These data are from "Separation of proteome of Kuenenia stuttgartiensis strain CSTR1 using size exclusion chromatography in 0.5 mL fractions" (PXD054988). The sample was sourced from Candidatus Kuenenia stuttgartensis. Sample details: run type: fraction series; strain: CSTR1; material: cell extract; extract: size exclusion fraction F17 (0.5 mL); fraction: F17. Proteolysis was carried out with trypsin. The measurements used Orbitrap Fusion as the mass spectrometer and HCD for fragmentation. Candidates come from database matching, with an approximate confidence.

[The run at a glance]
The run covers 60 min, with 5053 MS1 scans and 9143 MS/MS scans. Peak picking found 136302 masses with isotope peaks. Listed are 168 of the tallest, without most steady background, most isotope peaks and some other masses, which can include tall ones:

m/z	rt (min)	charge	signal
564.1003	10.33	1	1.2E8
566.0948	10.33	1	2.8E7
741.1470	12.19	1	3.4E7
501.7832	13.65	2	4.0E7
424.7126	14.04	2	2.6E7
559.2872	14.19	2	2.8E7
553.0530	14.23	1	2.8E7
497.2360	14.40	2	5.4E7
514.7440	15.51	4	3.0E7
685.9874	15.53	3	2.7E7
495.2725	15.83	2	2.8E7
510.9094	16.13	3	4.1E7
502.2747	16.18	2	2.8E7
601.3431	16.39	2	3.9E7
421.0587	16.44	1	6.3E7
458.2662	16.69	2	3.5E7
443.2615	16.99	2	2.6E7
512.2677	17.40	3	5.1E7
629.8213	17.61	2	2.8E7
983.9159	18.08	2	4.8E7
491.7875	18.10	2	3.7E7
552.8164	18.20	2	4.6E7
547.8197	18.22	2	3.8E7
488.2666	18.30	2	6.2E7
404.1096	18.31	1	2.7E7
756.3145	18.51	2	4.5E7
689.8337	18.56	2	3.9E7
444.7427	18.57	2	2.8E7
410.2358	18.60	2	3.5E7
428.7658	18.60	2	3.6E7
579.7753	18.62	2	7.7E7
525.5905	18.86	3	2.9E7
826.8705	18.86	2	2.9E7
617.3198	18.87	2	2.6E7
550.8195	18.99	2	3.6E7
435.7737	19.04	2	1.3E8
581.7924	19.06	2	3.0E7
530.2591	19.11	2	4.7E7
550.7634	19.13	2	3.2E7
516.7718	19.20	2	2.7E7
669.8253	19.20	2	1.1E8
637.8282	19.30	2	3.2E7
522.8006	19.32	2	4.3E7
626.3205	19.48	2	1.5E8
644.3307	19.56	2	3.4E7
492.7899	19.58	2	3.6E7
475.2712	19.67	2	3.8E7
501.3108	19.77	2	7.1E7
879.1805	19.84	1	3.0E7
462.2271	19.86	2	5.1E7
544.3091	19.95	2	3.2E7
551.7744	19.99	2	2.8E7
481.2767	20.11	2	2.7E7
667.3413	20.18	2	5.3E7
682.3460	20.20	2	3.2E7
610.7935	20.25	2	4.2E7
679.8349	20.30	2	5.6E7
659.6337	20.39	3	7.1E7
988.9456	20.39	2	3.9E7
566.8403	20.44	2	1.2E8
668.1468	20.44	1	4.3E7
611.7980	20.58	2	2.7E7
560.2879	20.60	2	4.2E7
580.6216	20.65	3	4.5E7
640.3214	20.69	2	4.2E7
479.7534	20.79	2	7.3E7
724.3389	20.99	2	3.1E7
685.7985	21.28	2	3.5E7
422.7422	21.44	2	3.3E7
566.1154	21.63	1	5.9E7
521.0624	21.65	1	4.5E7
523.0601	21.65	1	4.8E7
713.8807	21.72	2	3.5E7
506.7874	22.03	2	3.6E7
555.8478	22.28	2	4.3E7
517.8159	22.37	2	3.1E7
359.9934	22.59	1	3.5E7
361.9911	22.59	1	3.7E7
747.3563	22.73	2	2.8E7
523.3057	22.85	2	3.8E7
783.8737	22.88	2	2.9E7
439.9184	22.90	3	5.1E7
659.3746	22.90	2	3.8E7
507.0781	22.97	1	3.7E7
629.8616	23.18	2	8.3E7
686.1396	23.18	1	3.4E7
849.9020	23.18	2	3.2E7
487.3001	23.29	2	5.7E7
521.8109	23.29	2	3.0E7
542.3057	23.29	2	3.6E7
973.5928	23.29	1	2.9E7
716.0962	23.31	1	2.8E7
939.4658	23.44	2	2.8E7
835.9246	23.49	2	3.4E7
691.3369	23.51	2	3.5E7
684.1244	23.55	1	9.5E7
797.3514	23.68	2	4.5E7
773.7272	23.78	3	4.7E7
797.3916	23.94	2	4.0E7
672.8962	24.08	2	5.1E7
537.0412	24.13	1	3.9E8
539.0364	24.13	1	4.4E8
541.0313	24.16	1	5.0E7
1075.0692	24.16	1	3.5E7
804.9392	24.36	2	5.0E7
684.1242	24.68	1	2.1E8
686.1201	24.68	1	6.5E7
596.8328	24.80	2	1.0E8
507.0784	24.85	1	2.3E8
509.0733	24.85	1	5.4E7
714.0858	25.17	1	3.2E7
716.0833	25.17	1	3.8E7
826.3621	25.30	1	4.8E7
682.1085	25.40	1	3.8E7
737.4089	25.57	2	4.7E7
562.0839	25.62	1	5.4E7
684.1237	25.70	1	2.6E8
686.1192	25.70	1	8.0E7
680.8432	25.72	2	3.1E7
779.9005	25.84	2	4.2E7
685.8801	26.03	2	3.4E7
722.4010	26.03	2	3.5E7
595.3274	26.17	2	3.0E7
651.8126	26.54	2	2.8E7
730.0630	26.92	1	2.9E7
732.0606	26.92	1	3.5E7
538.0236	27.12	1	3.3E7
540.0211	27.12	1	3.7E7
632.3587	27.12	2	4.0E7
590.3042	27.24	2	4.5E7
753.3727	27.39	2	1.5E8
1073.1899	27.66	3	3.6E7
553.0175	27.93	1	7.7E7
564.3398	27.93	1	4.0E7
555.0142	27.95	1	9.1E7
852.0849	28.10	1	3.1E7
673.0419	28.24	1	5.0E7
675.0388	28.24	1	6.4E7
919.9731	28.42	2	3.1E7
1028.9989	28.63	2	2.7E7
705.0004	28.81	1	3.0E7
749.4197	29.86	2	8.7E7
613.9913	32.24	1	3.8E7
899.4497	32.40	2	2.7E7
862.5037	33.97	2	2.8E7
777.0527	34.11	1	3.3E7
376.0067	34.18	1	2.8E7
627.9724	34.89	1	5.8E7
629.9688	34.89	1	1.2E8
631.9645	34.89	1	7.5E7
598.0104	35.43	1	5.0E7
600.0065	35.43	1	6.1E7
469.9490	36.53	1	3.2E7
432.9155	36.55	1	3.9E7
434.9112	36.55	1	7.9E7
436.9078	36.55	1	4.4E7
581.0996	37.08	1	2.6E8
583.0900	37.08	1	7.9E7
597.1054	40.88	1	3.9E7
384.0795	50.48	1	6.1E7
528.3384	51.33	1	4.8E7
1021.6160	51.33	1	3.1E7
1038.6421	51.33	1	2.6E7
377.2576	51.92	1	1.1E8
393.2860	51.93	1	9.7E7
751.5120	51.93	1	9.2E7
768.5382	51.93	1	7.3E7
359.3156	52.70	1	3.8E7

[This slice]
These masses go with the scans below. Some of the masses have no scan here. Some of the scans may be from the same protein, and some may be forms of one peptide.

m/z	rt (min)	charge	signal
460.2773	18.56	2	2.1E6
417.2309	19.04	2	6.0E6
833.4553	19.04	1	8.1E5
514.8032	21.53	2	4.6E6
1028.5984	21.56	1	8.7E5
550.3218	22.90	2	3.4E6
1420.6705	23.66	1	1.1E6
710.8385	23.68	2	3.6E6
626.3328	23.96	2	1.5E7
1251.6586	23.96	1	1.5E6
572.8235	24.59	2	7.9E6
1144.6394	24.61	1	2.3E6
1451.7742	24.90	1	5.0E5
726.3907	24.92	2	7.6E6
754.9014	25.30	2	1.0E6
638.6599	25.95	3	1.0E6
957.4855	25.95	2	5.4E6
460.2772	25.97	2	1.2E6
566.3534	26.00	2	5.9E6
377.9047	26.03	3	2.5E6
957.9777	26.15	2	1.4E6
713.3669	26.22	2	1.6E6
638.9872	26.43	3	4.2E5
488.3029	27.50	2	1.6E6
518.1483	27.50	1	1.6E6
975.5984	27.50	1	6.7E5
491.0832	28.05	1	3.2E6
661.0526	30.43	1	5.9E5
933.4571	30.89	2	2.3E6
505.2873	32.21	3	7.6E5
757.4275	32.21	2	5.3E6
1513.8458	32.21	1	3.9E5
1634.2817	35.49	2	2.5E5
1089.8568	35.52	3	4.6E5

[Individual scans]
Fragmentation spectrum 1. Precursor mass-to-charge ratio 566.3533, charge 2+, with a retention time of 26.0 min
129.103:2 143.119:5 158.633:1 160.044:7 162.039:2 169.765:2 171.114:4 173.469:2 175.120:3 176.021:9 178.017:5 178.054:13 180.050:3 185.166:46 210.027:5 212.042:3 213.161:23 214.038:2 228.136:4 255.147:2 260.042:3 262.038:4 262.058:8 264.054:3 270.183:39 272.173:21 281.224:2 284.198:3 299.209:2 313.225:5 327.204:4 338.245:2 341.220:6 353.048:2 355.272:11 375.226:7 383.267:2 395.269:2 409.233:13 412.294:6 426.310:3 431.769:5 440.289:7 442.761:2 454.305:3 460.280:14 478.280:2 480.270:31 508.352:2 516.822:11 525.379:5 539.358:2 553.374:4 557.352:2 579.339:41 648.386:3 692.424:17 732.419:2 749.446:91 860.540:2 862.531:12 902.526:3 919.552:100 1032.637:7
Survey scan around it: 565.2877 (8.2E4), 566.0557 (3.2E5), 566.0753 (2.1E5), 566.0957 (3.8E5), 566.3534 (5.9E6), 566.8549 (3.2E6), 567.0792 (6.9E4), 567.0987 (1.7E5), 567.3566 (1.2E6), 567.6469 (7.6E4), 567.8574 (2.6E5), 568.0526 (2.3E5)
Call: VLGLGLVAHPR [confident, 99%]
Peak identities: 175.120 -> y1; 272.173 -> y2; 409.233 -> y3; 480.270 -> y4; 579.339 -> y5; 692.424 -> y6; 749.446 -> y7; 375.226 -> y7^2+; 862.531 -> y8; 431.769 -> y8^2+; 919.552 -> y9; 460.280 -> y9^2+; 1032.637 -> y10; 516.822 -> y10^2+; 213.161 -> b2; 270.183 -> b3; 383.267 -> b4; 440.289 -> b5; 553.374 -> b6; 860.540 -> b9; 255.147 -> y2-NH3; 732.419 -> y7-NH3; 902.526 -> y9-NH3; 185.166 -> a2; 355.272 -> a4; 412.294 -> a5; 525.379 -> a6; 557.352 -> prec-H2O^2+; 143.119 -> int LG-CO; 171.114 -> int LG; 228.136 -> int GLG; 284.198 -> int LGL; 341.220 -> int LGLG

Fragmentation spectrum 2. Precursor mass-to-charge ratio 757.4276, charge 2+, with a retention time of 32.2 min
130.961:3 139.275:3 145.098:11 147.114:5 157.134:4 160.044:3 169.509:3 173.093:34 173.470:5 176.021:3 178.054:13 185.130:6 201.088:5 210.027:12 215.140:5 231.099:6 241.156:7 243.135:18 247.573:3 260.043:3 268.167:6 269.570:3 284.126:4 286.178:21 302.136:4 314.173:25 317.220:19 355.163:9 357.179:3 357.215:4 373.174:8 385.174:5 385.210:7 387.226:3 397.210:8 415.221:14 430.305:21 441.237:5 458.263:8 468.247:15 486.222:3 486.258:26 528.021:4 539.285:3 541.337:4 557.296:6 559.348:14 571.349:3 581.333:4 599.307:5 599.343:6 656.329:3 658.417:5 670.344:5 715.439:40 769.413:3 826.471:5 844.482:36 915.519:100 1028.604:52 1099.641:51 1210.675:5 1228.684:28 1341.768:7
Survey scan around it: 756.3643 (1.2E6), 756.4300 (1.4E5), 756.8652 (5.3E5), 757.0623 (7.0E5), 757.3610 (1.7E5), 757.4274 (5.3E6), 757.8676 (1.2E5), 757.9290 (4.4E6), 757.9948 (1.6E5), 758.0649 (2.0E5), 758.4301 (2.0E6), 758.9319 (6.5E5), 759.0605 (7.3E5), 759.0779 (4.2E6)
Call: TALEAIAEGVEIGLK [confident, 99%]
Peak identities: 147.114 -> y1; 317.220 -> y3; 430.305 -> y4; 559.348 -> y5; 658.417 -> y6; 715.439 -> y7; 844.482 -> y8; 915.519 -> y9; 458.263 -> y9^2+; 1028.604 -> y10; 1099.641 -> y11; 1228.684 -> y12; 1341.768 -> y13; 173.093 -> b2; 286.178 -> b3; 415.221 -> b4; 486.258 -> b5; 599.343 -> b6; 541.337 -> y5-H2O; 826.471 -> y8-H2O; 1210.675 -> y12-H2O; 268.167 -> b3-H2O; 397.210 -> b4-H2O; 468.247 -> b5-H2O; 581.333 -> b6-H2O; 145.098 -> a2; 387.226 -> a4; 571.349 -> a6; 157.134 -> int AL-CO; 185.130 -> int AL; 201.088 -> int EA; 215.140 -> int LE-CO; 243.135 -> int LE; 314.173 -> int ALE; 357.179 -> int AEGV; 385.210 -> int ALEA

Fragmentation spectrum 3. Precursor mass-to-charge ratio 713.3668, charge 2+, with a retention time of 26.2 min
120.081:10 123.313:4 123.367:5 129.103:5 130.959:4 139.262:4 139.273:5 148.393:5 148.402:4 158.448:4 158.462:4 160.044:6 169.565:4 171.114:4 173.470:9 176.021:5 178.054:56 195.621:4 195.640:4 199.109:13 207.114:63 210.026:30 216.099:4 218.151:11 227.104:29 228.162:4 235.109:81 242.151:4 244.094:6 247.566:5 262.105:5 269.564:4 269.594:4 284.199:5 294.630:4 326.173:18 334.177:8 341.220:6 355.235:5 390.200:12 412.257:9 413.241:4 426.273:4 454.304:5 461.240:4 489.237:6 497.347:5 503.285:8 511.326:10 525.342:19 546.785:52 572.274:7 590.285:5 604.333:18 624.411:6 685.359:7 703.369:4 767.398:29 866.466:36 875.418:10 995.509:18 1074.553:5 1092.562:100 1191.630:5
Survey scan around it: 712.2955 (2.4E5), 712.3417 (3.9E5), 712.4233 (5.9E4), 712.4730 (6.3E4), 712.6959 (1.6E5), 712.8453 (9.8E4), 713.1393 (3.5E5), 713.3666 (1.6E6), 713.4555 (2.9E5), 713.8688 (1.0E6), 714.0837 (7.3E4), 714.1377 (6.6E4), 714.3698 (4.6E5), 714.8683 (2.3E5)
Call: SFVPEVYTIGDAK [confident, 99%]
Peak identities: 218.151 -> y2; 390.200 -> y4; 503.285 -> y5; 604.333 -> y6; 767.398 -> y7; 866.466 -> y8; 995.509 -> y9; 1092.562 -> y10; 546.785 -> y10^2+; 1191.630 -> y11; 235.109 -> b2; 334.177 -> b3; 129.103 -> y1-H2O; 1074.553 -> y10-H2O; 207.114 -> a2; 171.114 -> int IG; 199.109 -> int PE-CO; 227.104 -> int PE; 244.094 -> int GDA; 326.173 -> int VPE; 489.237 -> int PEVY; 590.285 -> int PEVYT; 703.369 -> int PEVYTI; 120.081 -> immonium F

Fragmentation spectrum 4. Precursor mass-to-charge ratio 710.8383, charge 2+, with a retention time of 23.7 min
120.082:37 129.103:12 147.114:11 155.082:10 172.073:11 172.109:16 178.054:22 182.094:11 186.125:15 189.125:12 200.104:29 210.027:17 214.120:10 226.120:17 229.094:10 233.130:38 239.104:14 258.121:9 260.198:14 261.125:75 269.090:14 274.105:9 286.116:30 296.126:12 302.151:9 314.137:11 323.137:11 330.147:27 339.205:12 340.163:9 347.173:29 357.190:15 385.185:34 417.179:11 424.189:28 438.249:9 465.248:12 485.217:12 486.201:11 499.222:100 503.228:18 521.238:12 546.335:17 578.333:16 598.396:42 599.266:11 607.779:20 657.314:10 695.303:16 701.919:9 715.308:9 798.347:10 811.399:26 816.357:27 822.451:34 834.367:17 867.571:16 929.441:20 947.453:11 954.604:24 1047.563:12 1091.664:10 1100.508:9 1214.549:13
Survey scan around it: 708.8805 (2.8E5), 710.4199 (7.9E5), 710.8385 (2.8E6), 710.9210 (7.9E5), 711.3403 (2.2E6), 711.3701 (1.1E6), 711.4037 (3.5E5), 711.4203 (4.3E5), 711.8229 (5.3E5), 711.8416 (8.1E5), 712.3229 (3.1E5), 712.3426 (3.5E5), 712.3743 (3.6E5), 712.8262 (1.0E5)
Call: QAFSSPDTIGNNVA [fairly confident, 90%]
Peak identities: 189.125 -> y2; 200.104 -> b2; 347.173 -> b3; 521.238 -> b5; 834.367 -> b8; 947.453 -> b9; 182.094 -> b2-H2O; 330.147 -> b3-NH3; 417.179 -> b4-NH3; 503.228 -> b5-H2O; 715.308 -> b7-H2O; 816.357 -> b8-H2O; 929.441 -> b9-H2O; 1100.508 -> b11-H2O; 1214.549 -> b12-H2O; 172.109 -> a2; 286.116 -> int GNN; 296.126 -> int PDT-H2O; 314.137 -> int PDT; 385.185 -> int GNNV; 120.082 -> immonium F

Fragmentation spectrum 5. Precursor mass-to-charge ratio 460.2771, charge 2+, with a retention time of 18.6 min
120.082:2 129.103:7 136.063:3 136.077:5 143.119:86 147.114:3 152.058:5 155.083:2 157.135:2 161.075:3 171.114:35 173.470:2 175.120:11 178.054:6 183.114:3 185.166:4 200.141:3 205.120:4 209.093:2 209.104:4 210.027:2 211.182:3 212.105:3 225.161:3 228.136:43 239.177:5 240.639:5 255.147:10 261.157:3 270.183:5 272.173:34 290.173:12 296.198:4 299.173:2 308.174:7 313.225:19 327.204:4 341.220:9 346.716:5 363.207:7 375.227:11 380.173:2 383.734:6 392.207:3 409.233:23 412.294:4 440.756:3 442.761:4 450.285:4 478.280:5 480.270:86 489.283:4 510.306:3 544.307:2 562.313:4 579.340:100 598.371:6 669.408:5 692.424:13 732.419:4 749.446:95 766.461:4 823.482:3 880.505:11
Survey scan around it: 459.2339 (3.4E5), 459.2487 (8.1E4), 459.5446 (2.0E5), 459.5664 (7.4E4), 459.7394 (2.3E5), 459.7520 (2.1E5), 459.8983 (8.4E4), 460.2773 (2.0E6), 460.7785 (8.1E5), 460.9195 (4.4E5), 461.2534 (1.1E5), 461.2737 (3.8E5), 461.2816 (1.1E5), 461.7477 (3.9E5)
Compared with scan 1, the neutral mass is about 212.15 Da lighter. Recurring here: that scan's y1, y2, y3, y4, y5, y6, y7 and y7^2+. Moved by the same mass: that scan's b4 to 171.114 (b2 here), b5 to 228.136 (b3 here), b6 to 341.220 (b4 here).
Call: GLGLVAHPR [confident, 99%]
Peak identities: 175.120 -> y1; 272.173 -> y2; 409.233 -> y3; 480.270 -> y4; 240.639 -> y4^2+; 579.340 -> y5; 290.173 -> y5^2+; 692.424 -> y6; 346.716 -> y6^2+; 749.446 -> y7; 375.227 -> y7^2+; 171.114 -> b2; 228.136 -> b3; 341.220 -> b4; 255.147 -> y2-NH3; 392.207 -> y3-NH3; 562.313 -> y5-NH3; 732.419 -> y7-NH3; 143.119 -> a2; 200.141 -> a3; 313.225 -> a4; 209.104 -> int AH; 270.183 -> int GLV; 308.174 -> int VAH

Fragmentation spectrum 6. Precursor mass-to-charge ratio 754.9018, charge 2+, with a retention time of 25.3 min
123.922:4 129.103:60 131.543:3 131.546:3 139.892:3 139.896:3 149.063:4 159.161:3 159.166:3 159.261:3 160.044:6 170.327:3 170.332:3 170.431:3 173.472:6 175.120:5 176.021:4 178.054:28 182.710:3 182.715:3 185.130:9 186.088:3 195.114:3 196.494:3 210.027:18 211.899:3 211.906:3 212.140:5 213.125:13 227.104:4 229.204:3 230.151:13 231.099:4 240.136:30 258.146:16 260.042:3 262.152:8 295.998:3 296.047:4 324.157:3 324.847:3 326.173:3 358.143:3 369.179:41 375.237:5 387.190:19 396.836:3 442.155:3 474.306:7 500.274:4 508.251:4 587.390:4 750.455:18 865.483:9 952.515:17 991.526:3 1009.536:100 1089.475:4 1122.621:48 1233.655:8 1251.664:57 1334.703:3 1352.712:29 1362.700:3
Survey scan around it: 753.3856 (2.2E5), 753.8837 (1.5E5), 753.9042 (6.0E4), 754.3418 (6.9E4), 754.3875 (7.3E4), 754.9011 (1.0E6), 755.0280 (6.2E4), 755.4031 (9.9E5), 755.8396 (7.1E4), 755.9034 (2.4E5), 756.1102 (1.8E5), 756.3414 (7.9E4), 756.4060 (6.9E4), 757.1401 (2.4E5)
Call: [+57.0215]-VTEIGSDYIVISR [leaning, 75%]
Peak identities: 175.120 -> y1; 262.152 -> y2; 375.237 -> y3; 474.306 -> y4; 587.390 -> y5; 750.455 -> y6; 865.483 -> y7; 952.515 -> y8; 1009.536 -> y9; 1122.621 -> y10; 1251.664 -> y11; 1352.712 -> y12; 258.146 -> b2; 387.190 -> b3; 500.274 -> b4; 991.526 -> y9-H2O; 1233.655 -> y11-H2O; 240.136 -> b2-H2O; 369.179 -> b3-H2O; 129.103 -> a1; 230.151 -> a2; 231.099 -> int TE

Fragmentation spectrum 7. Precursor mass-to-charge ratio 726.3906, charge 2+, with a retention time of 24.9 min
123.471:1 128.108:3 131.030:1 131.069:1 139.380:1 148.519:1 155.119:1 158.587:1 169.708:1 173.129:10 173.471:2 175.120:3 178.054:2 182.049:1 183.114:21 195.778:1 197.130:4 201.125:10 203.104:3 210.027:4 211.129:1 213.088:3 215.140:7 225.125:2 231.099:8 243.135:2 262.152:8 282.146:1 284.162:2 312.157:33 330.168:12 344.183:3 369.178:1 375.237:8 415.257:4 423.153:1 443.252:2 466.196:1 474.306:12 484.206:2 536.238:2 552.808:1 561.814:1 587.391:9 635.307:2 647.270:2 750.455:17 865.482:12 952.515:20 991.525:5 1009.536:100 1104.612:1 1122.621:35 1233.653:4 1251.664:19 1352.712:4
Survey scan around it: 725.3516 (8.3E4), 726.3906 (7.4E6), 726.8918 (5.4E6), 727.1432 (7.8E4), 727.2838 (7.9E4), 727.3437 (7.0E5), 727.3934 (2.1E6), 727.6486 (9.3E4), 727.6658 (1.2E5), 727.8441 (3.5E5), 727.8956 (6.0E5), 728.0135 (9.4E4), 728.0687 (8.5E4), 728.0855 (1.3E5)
Call: VTEIGSDYIVISR [confident, 99%]
Peak identities: 175.120 -> y1; 262.152 -> y2; 375.237 -> y3; 474.306 -> y4; 587.391 -> y5; 750.455 -> y6; 865.482 -> y7; 952.515 -> y8; 1009.536 -> y9; 1122.621 -> y10; 561.814 -> y10^2+; 1251.664 -> y11; 1352.712 -> y12; 201.125 -> b2; 330.168 -> b3; 443.252 -> b4; 991.525 -> y9-H2O; 1104.612 -> y10-H2O; 552.808 -> y10-H2O^2+; 1233.653 -> y11-H2O; 183.114 -> b2-H2O; 312.157 -> b3-H2O; 173.129 -> a2; 415.257 -> a4; 203.104 -> int TE-CO; 213.088 -> int TE-H2O; 215.140 -> int EI-CO; 225.125 -> int EI-H2O; 231.099 -> int TE; 243.135 -> int EI; 344.183 -> int TEI; 423.153 -> int GSDY

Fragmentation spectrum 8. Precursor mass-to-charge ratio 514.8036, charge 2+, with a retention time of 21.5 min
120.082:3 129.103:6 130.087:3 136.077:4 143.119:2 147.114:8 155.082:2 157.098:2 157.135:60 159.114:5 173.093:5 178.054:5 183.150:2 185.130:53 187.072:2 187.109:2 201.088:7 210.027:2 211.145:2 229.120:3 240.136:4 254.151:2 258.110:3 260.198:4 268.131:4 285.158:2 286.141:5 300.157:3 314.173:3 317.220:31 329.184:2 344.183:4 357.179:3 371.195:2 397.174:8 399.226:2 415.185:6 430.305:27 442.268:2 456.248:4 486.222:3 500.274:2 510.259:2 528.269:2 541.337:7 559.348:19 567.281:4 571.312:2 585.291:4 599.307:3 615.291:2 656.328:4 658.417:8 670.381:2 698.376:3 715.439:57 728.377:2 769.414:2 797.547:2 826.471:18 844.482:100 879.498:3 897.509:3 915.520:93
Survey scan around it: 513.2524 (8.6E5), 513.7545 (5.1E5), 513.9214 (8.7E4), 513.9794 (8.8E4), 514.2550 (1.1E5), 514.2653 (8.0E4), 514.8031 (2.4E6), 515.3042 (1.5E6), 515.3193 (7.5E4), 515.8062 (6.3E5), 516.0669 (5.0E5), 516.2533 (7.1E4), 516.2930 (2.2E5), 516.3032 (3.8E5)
Compared with scan 2, the neutral mass is about 485.25 Da lighter. Shared peaks include scan 2's y1, y3, y4, y5, y6, y7, y8 and y9.
Call: IAEGVEIGLK [confident, 99%]
Peak identities: 147.114 -> y1; 260.198 -> y2; 317.220 -> y3; 430.305 -> y4; 559.348 -> y5; 658.417 -> y6; 715.439 -> y7; 844.482 -> y8; 915.520 -> y9; 185.130 -> b2; 314.173 -> b3; 371.195 -> b4; 599.307 -> b6; 769.414 -> b8; 129.103 -> y1-H2O; 130.087 -> y1-NH3; 541.337 -> y5-H2O; 826.471 -> y8-H2O; 897.509 -> y9-H2O; 157.135 -> a2; 571.312 -> a6; 157.098 -> int GV; 173.093 -> int AE-CO; 187.072 -> int EG; 201.088 -> int AE; 229.120 -> int VE; 258.110 -> int AEG; 268.131 -> int EGV-H2O; 286.141 -> int EGV; 300.157 -> int EIG; 357.179 -> int AEGV; 399.226 -> int GVEI; 415.185 -> int EGVE

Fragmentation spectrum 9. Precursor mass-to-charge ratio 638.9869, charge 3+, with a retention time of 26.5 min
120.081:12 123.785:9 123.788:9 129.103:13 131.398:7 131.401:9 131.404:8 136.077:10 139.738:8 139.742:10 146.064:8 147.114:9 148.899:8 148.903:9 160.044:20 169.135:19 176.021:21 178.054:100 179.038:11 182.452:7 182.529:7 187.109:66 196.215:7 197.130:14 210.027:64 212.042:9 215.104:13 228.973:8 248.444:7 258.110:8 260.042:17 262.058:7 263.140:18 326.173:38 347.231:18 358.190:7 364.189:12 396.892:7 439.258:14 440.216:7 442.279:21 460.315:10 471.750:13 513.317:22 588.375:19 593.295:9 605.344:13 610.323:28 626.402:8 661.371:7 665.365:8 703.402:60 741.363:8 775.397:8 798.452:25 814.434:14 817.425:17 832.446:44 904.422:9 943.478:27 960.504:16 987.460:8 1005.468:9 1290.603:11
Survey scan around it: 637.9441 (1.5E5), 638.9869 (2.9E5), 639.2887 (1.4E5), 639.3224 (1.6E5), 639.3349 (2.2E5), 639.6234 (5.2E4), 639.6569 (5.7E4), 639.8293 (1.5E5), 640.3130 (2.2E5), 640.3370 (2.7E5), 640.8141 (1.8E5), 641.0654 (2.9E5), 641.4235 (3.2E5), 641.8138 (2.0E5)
Call: DVPVEINGMQEN[+0.9840]GALTVK [fairly confident, 90%]
Peak identities: 147.114 -> y1; 347.231 -> y3; 460.315 -> y4; 588.375 -> y6; 703.402 -> y7; 832.446 -> y8; 960.504 -> y9; 215.104 -> b2; 129.103 -> y1-H2O; 814.434 -> y8-H2O; 943.478 -> y9-NH3; 471.750 -> y9-H2O^2+; 187.109 -> a2; 326.173 -> int PVE; 439.258 -> int PVEI; 610.323 -> int PVEING

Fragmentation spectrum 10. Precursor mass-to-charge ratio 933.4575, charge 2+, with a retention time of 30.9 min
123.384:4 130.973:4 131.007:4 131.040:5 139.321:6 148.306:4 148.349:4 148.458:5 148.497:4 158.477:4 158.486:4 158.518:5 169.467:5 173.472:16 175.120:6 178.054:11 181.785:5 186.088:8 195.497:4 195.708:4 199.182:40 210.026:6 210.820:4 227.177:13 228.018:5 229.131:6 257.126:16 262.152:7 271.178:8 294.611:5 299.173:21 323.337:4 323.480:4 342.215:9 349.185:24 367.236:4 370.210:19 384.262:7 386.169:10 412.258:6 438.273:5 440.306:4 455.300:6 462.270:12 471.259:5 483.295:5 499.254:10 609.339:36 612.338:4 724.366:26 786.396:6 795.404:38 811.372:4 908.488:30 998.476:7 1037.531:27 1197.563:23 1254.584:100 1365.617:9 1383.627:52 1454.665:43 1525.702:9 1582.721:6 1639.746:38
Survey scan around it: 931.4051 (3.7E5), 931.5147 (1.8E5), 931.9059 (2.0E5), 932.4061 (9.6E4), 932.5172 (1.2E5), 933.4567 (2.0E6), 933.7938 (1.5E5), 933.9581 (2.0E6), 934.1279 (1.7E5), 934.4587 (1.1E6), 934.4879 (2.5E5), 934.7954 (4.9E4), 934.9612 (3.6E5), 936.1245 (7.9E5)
Call: IIGGAAEGC[+57.0215]ELADFLSSR [confident, 99%]
Peak identities: 175.120 -> y1; 262.152 -> y2; 349.185 -> y3; 462.270 -> y4; 609.339 -> y5; 724.366 -> y6; 795.404 -> y7; 908.488 -> y8; 1037.531 -> y9; 1197.563 -> y10; 1254.584 -> y11; 1383.627 -> y12; 1454.665 -> y13; 1525.702 -> y14; 1582.721 -> y15; 1639.746 -> y16; 227.177 -> b2; 412.258 -> b5; 483.295 -> b6; 612.338 -> b7; 1365.617 -> y12-H2O; 199.182 -> a2; 384.262 -> a5; 455.300 -> a6; 186.088 -> int GGA; 257.126 -> int GGAA; 299.173 -> int IGGA

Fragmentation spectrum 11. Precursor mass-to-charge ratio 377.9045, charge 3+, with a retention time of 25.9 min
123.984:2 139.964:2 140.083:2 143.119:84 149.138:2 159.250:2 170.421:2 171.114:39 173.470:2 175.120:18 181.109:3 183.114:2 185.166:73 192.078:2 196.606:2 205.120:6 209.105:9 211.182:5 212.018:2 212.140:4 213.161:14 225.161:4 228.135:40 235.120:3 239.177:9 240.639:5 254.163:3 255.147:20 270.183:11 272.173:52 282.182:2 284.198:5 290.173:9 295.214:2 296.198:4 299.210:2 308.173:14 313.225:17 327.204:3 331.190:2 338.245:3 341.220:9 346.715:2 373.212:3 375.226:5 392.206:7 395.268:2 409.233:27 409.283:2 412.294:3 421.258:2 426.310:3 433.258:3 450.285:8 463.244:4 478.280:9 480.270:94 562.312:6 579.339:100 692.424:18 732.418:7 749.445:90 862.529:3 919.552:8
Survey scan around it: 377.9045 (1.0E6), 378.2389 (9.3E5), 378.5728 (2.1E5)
Same neutral mass as scan 1, at another charge and at about the same time. Recurring here: that scan's y3, y4, y5, y6, y7, y7^2+, y8 and y9.
Call: VLGLGLVAHPR [confident, 99%]
Peak identities: 175.120 -> y1; 272.173 -> y2; 409.233 -> y3; 205.120 -> y3^2+; 480.270 -> y4; 240.639 -> y4^2+; 579.339 -> y5; 290.173 -> y5^2+; 692.424 -> y6; 346.715 -> y6^2+; 749.445 -> y7; 375.226 -> y7^2+; 862.529 -> y8; 919.552 -> y9; 213.161 -> b2; 270.183 -> b3; 254.163 -> y2-H2O; 255.147 -> y2-NH3; 392.206 -> y3-NH3; 196.606 -> y3-NH3^2+; 463.244 -> y4-NH3; 562.312 -> y5-NH3; 732.418 -> y7-NH3; 185.166 -> a2; 143.119 -> int LG-CO; 171.114 -> int LG; 181.109 -> int AH-CO; 209.105 -> int AH; 228.135 -> int GLG; 235.120 -> int HP; 284.198 -> int LGL; 308.173 -> int VAH; 341.220 -> int LGLG; 421.258 -> int LVAH

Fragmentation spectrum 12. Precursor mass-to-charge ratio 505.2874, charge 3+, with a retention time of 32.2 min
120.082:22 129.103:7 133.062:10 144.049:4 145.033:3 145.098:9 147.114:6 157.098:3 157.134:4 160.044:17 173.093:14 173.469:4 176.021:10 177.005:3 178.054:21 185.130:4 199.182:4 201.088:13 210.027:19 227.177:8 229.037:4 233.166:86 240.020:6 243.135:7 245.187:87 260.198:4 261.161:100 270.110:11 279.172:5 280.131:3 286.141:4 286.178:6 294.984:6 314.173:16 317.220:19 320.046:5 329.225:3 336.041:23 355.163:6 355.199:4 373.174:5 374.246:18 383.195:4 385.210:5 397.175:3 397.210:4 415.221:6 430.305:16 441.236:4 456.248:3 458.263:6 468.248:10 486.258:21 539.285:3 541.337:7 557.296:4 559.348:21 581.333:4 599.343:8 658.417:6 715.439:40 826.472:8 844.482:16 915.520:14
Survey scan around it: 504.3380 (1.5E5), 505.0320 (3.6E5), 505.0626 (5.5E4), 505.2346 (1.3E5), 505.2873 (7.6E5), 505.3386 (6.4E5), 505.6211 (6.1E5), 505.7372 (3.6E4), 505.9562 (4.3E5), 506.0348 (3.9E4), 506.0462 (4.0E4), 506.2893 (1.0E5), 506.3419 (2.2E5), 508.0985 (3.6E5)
Same neutral mass as scan 2, at another charge and at about the same time. Shared peaks include scan 2's y3, y4, y5, y6, y7, y8, y9 and y9^2+.
Call: TALEAIAEGVEIGLK [confident, 99%]
Peak identities: 147.114 -> y1; 260.198 -> y2; 317.220 -> y3; 430.305 -> y4; 559.348 -> y5; 658.417 -> y6; 715.439 -> y7; 844.482 -> y8; 915.520 -> y9; 458.263 -> y9^2+; 173.093 -> b2; 286.178 -> b3; 415.221 -> b4; 486.258 -> b5; 599.343 -> b6; 129.103 -> y1-H2O; 541.337 -> y5-H2O; 826.472 -> y8-H2O; 397.210 -> b4-H2O; 468.248 -> b5-H2O; 581.333 -> b6-H2O; 145.098 -> a2; 286.141 -> int EGV; 314.173 -> int ALE; 385.210 -> int ALEA

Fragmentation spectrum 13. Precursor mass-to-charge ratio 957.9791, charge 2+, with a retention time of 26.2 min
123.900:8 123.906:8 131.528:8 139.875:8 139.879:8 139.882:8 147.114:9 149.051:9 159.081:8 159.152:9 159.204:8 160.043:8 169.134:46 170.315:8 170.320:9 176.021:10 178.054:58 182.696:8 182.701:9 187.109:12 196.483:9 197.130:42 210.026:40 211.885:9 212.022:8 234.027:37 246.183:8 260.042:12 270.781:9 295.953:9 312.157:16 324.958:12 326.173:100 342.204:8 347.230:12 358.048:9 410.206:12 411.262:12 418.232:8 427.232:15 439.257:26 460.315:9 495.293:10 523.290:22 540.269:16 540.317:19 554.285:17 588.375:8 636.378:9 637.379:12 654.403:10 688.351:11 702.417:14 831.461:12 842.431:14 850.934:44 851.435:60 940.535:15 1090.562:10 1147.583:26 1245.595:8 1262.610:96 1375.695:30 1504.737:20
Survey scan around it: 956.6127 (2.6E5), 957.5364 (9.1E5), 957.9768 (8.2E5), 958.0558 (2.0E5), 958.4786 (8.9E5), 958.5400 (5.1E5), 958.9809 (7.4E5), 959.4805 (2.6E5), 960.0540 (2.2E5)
The same neutral mass as scan 9, in a different charge state and at about the same time. A modification may sit on another residue here, which would move the fragments between the two sites. Shared peaks include scan 9's y1, y3, y4 and y6.
Call: DVPVEIN[+0.9840]GMQENGALTVK [confident, 99%]
Peak identities: 147.114 -> y1; 246.183 -> y2; 347.230 -> y3; 460.315 -> y4; 588.375 -> y6; 702.417 -> y7; 831.461 -> y8; 1090.562 -> y10; 1147.583 -> y11; 1262.610 -> y12; 1375.695 -> y13; 688.351 -> y13^2+; 1504.737 -> y14; 850.934 -> y16^2+; 312.157 -> b3; 540.269 -> b5; 1245.595 -> y12-NH3; 187.109 -> a2; 326.173 -> int PVE; 342.204 -> int VEI; 439.257 -> int PVEI; 554.285 -> int PVEIN[+0.9840]; 851.435 -> y16^2+ 13C

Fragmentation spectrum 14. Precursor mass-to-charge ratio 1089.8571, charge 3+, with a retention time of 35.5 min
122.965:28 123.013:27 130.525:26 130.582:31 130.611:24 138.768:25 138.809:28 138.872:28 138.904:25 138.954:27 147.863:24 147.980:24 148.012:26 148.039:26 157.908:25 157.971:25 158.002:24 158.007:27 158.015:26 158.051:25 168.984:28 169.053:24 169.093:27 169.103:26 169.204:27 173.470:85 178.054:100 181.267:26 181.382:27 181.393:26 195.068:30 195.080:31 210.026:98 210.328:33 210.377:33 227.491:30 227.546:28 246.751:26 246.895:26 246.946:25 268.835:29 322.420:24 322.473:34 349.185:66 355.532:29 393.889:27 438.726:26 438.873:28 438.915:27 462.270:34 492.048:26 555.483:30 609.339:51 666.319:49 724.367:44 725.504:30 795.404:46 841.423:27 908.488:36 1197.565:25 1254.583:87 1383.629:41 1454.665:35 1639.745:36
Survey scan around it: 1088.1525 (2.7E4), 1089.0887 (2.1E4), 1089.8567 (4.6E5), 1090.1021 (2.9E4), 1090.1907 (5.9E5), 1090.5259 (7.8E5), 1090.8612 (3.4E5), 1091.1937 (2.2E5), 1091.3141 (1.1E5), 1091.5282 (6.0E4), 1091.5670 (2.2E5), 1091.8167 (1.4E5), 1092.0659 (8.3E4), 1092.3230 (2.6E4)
Against scan 10, this peptide measures about 1401.65 Da heavier. The peaks in common include scan 10's y6, y7, y8, y10, y11, y12, y13 and y16.
Call: QAFSSPDTIGNNVAIIGGAAEGC[+57.0215]ELADFLSSR [fairly confident, 90%]
Peak identities: 349.185 -> y3; 462.270 -> y4; 609.339 -> y5; 724.367 -> y6; 795.404 -> y7; 908.488 -> y8; 1197.565 -> y10; 1254.583 -> y11; 1383.629 -> y12; 1454.665 -> y13; 1639.745 -> y16

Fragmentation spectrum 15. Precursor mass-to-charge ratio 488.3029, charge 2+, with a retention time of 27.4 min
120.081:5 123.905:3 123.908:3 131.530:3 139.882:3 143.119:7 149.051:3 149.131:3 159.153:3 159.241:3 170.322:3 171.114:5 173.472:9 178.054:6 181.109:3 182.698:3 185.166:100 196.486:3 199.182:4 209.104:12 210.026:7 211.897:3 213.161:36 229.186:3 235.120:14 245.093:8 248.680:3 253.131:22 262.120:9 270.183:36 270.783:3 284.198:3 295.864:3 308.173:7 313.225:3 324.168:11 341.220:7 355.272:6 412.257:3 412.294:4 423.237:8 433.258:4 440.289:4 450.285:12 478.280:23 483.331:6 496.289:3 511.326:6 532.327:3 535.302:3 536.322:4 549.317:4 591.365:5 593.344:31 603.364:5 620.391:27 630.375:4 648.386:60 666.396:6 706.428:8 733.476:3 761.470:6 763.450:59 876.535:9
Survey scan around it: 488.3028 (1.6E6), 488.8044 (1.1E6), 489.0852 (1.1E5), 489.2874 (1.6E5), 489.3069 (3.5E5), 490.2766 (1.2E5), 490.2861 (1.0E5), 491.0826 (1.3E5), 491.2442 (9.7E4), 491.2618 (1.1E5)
Relative to scan 11, this peptide measures about 156.10 Da lighter. The peaks in common include that scan's b2 and b3. Moved by the same mass: that scan's y3 to 253.131 (y2 here), y4 to 324.168 (y3 here), y5 to 423.237 (y4 here), y6 to 536.322 (y5 here), y7 to 593.344 (y6 here).
Call: VLGLGLVAHP [confident, 99%]
Peak identities: 253.131 -> y2; 324.168 -> y3; 423.237 -> y4; 536.322 -> y5; 593.344 -> y6; 706.428 -> y7; 763.450 -> y8; 876.535 -> y9; 213.161 -> b2; 270.183 -> b3; 440.289 -> b5; 235.120 -> y2-H2O; 185.166 -> a2; 412.294 -> a5; 143.119 -> int LG-CO; 171.114 -> int LG; 181.109 -> int AH-CO; 209.104 -> int AH; 284.198 -> int LGL; 308.173 -> int VAH; 341.220 -> int LGLG

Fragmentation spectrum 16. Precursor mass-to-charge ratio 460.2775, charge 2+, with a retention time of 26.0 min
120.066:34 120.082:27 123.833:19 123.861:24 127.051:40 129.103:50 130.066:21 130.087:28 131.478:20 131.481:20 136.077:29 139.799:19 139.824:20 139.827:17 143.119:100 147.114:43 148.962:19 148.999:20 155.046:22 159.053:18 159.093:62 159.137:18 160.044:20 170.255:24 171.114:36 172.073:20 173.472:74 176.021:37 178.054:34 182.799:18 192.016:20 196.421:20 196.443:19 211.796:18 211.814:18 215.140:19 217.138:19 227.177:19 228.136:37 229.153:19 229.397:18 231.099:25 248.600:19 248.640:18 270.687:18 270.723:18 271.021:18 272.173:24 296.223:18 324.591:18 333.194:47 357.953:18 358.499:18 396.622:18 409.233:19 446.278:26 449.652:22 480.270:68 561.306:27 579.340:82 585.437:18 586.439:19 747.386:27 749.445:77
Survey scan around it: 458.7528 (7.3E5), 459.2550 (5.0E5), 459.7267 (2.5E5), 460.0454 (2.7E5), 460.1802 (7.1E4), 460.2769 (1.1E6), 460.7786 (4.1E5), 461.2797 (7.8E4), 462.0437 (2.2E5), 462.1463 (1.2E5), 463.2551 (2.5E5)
The same precursor as scan 5, but 7 min later. Shared peaks include that scan's b2, b3, y2, y3, y4, y5 and y7.
Call: GLGLVAHPR [confident, 99%]
Peak identities: 272.173 -> y2; 409.233 -> y3; 480.270 -> y4; 579.340 -> y5; 749.445 -> y7; 171.114 -> b2; 228.136 -> b3; 143.119 -> a2

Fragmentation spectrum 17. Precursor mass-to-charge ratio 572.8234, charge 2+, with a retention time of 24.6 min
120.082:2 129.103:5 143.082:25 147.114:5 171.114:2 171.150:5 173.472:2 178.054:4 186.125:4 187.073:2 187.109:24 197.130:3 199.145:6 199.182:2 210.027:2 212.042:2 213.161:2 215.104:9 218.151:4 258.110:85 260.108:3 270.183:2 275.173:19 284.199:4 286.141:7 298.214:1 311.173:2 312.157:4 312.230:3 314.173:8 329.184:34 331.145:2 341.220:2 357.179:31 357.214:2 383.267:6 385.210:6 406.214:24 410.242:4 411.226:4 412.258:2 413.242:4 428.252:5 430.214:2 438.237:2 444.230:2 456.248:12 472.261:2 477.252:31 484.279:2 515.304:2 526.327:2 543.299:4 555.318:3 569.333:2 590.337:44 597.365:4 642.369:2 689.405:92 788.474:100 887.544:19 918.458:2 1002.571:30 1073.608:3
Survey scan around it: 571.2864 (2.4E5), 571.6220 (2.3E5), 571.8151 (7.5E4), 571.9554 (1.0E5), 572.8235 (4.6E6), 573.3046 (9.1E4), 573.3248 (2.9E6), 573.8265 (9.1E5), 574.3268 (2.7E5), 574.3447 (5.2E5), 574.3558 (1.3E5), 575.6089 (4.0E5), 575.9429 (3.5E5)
Call: AADVVVLAMGAK [confident, 99%]
Peak identities: 147.114 -> y1; 218.151 -> y2; 275.173 -> y3; 406.214 -> y4; 477.252 -> y5; 590.337 -> y6; 689.405 -> y7; 788.474 -> y8; 887.544 -> y9; 1002.571 -> y10; 1073.608 -> y11; 143.082 -> b2; 258.110 -> b3; 357.179 -> b4; 456.248 -> b5; 555.318 -> b6; 129.103 -> y1-H2O; 438.237 -> b5-H2O; 329.184 -> a4; 428.252 -> a5; 171.150 -> int VV-CO; 187.073 -> int AD; 187.109 -> int DV-CO; 199.145 -> int VV; 213.161 -> int VL; 215.104 -> int DV; 260.108 -> int AMG; 284.199 -> int VLA; 286.141 -> int ADV; 298.214 -> int VVV; 312.230 -> int VVL; 314.173 -> int DVV; 331.145 -> int AMGA; 383.267 -> int VVLA; 385.210 -> int ADVV; 413.242 -> int DVVV

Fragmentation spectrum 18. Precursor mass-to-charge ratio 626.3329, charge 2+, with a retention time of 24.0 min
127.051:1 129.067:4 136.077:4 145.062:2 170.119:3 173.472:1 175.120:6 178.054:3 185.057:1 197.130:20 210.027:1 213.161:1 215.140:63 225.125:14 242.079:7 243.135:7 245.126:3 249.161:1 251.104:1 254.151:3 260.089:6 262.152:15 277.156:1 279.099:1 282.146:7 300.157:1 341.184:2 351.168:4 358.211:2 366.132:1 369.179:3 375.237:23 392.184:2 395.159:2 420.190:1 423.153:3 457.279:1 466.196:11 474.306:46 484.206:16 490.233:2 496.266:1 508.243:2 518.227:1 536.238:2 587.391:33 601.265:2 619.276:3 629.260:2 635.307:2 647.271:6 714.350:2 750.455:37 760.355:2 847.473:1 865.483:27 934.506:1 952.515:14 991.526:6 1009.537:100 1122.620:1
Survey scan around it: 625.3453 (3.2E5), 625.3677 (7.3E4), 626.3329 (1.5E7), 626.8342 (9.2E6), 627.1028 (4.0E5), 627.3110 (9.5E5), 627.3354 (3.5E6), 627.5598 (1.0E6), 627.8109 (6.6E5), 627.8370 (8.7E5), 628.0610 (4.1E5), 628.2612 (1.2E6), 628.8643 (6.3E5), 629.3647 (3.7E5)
Compared with scan 7, the neutral mass is about 200.12 Da lighter. Shared peaks include that scan's y3, y4, y5, y6, y7, y8, y9 and y10. Shifted by that mass: scan 7's b4 to 243.135 (b2 here).
Call: EIGSDYIVISR [confident, 99%]
Peak identities: 175.120 -> y1; 262.152 -> y2; 375.237 -> y3; 474.306 -> y4; 587.391 -> y5; 750.455 -> y6; 865.483 -> y7; 952.515 -> y8; 1009.537 -> y9; 1122.620 -> y10; 243.135 -> b2; 300.157 -> b3; 245.126 -> y2-NH3; 358.211 -> y3-NH3; 457.279 -> y4-NH3; 847.473 -> y7-H2O; 934.506 -> y8-H2O; 991.526 -> y9-H2O; 496.266 -> y9-H2O^2+; 225.125 -> b2-H2O; 282.146 -> b3-H2O; 369.179 -> b4-H2O; 484.206 -> b5-H2O; 647.271 -> b6-H2O; 760.355 -> b7-H2O; 215.140 -> a2; 127.051 -> int GS-H2O; 145.062 -> int GS; 213.161 -> int IV; 242.079 -> int GSD-H2O; 249.161 -> int YI-CO; 251.104 -> int DY-CO; 260.089 -> int GSD; 277.156 -> int YI; 279.099 -> int DY; 366.132 -> int SDY; 392.184 -> int DYI; 423.153 -> int GSDY; 136.077 -> immonium Y

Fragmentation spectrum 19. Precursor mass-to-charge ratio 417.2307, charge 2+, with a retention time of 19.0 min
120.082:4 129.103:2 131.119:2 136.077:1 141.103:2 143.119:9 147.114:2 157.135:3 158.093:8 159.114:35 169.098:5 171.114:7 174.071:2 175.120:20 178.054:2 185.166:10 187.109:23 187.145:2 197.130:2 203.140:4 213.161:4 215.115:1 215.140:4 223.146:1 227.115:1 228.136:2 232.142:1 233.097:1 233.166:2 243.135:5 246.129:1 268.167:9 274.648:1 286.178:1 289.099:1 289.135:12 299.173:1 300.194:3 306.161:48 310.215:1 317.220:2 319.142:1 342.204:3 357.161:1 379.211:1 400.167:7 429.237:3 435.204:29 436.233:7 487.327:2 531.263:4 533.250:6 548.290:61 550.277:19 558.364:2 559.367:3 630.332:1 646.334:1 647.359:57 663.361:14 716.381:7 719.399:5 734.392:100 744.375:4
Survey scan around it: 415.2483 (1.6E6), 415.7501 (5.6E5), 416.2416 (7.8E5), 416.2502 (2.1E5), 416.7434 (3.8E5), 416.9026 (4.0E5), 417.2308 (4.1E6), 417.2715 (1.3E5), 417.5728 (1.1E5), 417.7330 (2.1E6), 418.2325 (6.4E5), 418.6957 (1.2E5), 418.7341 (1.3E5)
Call: VSVIEMR [confident, 98%]
Peak identities: 175.120 -> y1; 306.161 -> y2; 435.204 -> y3; 548.290 -> y4; 274.648 -> y4^2+; 647.359 -> y5; 734.392 -> y6; 187.109 -> b2; 286.178 -> b3; 158.093 -> y1-NH3; 289.135 -> y2-NH3; 531.263 -> y4-NH3; 630.332 -> y5-NH3; 716.381 -> y6-H2O; 169.098 -> b2-H2O; 268.167 -> b3-H2O; 159.114 -> a2; 185.166 -> int VI-CO; 213.161 -> int VI; 215.140 -> int IE-CO; 243.135 -> int IE; 300.194 -> int SVI; 342.204 -> int VIE; 429.237 -> int SVIE

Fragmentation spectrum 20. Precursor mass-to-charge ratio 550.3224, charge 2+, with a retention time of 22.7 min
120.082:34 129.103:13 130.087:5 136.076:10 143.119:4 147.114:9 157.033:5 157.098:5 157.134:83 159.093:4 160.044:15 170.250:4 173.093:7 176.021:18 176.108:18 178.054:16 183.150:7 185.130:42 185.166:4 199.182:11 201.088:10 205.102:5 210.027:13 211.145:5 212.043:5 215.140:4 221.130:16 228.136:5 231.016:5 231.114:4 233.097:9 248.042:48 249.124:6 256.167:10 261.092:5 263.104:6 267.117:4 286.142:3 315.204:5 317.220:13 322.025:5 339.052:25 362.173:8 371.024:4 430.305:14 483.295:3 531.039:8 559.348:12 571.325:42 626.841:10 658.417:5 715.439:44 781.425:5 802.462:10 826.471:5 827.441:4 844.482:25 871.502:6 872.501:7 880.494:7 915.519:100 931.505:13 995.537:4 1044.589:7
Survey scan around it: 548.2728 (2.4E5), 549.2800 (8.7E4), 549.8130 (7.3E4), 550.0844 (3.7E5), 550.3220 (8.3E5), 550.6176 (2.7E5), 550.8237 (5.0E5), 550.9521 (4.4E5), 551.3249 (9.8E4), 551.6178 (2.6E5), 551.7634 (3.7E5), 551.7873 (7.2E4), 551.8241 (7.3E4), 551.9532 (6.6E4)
Relative to scan 8, this peptide measures about 71.04 Da heavier. Recurring here: scan 8's y1, y3, y4, y5, y6, y7, y8 and y9. Shifted by that mass: scan 8's b2 to 256.167 (b3 here).
Call: AIAEGVEIGLK [confident, 99%]
Peak identities: 147.114 -> y1; 317.220 -> y3; 430.305 -> y4; 559.348 -> y5; 658.417 -> y6; 715.439 -> y7; 844.482 -> y8; 915.519 -> y9; 185.130 -> b2; 256.167 -> b3; 129.103 -> y1-H2O; 130.087 -> y1-NH3; 826.471 -> y8-H2O; 157.134 -> a2; 157.098 -> int GV; 173.093 -> int AE-CO; 201.088 -> int AE; 286.142 -> int EGV

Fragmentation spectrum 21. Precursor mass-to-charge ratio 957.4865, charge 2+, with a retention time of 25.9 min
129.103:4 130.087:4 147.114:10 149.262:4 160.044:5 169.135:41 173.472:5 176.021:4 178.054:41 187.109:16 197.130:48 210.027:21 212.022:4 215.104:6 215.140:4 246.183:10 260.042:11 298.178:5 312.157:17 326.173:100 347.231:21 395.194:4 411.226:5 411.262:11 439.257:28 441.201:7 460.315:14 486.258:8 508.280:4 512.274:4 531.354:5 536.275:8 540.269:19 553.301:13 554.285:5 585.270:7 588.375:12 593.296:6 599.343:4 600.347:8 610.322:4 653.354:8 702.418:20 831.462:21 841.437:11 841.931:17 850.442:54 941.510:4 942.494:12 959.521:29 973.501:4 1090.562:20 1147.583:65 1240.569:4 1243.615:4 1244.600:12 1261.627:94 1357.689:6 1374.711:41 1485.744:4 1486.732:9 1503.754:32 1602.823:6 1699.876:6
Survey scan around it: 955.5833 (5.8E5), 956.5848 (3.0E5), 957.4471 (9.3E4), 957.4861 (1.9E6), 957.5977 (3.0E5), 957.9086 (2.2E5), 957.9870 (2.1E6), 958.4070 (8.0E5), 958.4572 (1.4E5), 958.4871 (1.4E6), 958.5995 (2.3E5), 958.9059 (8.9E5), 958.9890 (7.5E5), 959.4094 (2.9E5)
Compared with scan 9, the neutral mass is about 0.98 Da lighter. Shared peaks include that scan's b2, y1, y3, y4 and y6. Moved by the same mass: scan 9's y7 to 702.418, y8 to 831.462, y9 to 959.521.
Call: DVPVEINGMQENGALTVK [confident, 99%]
Peak identities: 147.114 -> y1; 246.183 -> y2; 347.231 -> y3; 460.315 -> y4; 531.354 -> y5; 588.375 -> y6; 702.418 -> y7; 831.462 -> y8; 959.521 -> y9; 1090.562 -> y10; 1147.583 -> y11; 1261.627 -> y12; 1374.711 -> y13; 1503.754 -> y14; 1602.823 -> y15; 1699.876 -> y16; 850.442 -> y16^2+; 215.104 -> b2; 312.157 -> b3; 411.226 -> b4; 540.269 -> b5; 653.354 -> b6; 129.103 -> y1-H2O; 130.087 -> y1-NH3; 941.510 -> y9-H2O; 942.494 -> y9-NH3; 1243.615 -> y12-H2O; 1244.600 -> y12-NH3; 1357.689 -> y13-NH3; 1485.744 -> y14-H2O; 1486.732 -> y14-NH3; 841.437 -> y16-H2O^2+; 841.931 -> y16-NH3^2+; 187.109 -> a2; 512.274 -> a5; 169.135 -> int VP-CO; 197.130 -> int VP; 215.140 -> int LT; 326.173 -> int PVE; 439.257 -> int PVEI; 553.301 -> int PVEIN; 610.322 -> int PVEING

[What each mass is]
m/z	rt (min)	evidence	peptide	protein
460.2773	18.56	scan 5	GLGLVAHPR	Similar to NADH oxidase (Q1PZY3)
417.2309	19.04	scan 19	VSVIEMR	Similar to NADH oxidase (Q1PZY3)
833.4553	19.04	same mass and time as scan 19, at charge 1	VSVIEMR	Similar to NADH oxidase (Q1PZY3)
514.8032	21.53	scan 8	IAEGVEIGLK	Similar to NADH oxidase (Q1PZY3)
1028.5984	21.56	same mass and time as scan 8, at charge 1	IAEGVEIGLK	Similar to NADH oxidase (Q1PZY3)
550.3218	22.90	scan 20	AIAEGVEIGLK	Similar to NADH oxidase (Q1PZY3)
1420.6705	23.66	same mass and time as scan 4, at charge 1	QAFSSPDTIGNNVA	Similar to NADH oxidase (Q1PZY3)
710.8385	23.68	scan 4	QAFSSPDTIGNNVA	Similar to NADH oxidase (Q1PZY3)
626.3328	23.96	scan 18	EIGSDYIVISR	Similar to NADH oxidase (Q1PZY3)
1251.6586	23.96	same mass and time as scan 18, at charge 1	EIGSDYIVISR	Similar to NADH oxidase (Q1PZY3)
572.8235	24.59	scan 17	AADVVVLAMGAK	Similar to NADH oxidase (Q1PZY3)
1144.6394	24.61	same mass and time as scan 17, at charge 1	AADVVVLAMGAK	Similar to NADH oxidase (Q1PZY3)
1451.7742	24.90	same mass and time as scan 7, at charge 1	VTEIGSDYIVISR	Similar to NADH oxidase (Q1PZY3)
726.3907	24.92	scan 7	VTEIGSDYIVISR	Similar to NADH oxidase (Q1PZY3)
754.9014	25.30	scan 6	[+57.0215]-VTEIGSDYIVISR (uncertain)	Similar to NADH oxidase (Q1PZY3), if the peptide is right
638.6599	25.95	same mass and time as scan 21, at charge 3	DVPVEINGMQENGALTVK	Similar to NADH oxidase (Q1PZY3)
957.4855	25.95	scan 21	DVPVEINGMQENGALTVK	Similar to NADH oxidase (Q1PZY3)
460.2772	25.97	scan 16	GLGLVAHPR	Similar to NADH oxidase (Q1PZY3)
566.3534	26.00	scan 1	VLGLGLVAHPR	Similar to NADH oxidase (Q1PZY3)
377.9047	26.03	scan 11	VLGLGLVAHPR	Similar to NADH oxidase (Q1PZY3)
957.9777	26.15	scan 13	DVPVEIN[+0.9840]GMQENGALTVK	Similar to NADH oxidase (Q1PZY3)
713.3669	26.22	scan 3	SFVPEVYTIGDAK	Similar to NADH oxidase (Q1PZY3)
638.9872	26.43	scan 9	DVPVEINGMQEN[+0.9840]GALTVK	Similar to NADH oxidase (Q1PZY3)
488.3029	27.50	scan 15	VLGLGLVAHP	Similar to NADH oxidase (Q1PZY3)
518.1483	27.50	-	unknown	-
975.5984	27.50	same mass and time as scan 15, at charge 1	VLGLGLVAHP	Similar to NADH oxidase (Q1PZY3)
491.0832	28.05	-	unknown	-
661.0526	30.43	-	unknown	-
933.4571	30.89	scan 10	IIGGAAEGC[+57.0215]ELADFLSSR	Similar to NADH oxidase (Q1PZY3)
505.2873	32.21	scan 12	TALEAIAEGVEIGLK	Similar to NADH oxidase (Q1PZY3)
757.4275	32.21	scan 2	TALEAIAEGVEIGLK	Similar to NADH oxidase (Q1PZY3)
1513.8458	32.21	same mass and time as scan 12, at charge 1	TALEAIAEGVEIGLK	Similar to NADH oxidase (Q1PZY3)
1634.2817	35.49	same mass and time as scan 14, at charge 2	QAFSSPDTIGNNVAIIGGAAEGC[+57.0215]ELADFLSSR	Similar to NADH oxidase (Q1PZY3)
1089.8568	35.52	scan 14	QAFSSPDTIGNNVAIIGGAAEGC[+57.0215]ELADFLSSR	Similar to NADH oxidase (Q1PZY3)

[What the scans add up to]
- Scans 1, 2, 3, 4, 5, 7, 8, 9, 10, 11, 12, 13, 14, 15, 16, 17, 18, 19, 20 and 21: 15 peptides of Similar to NADH oxidase (kustd1906, Q1PZY3, Kuenenia stuttgartiensis). These scans cover residues 481-542, 546-552, 554-564, 584-596, 628-640 and 644-658 of its 659 residues. Scan 6 may belong here too.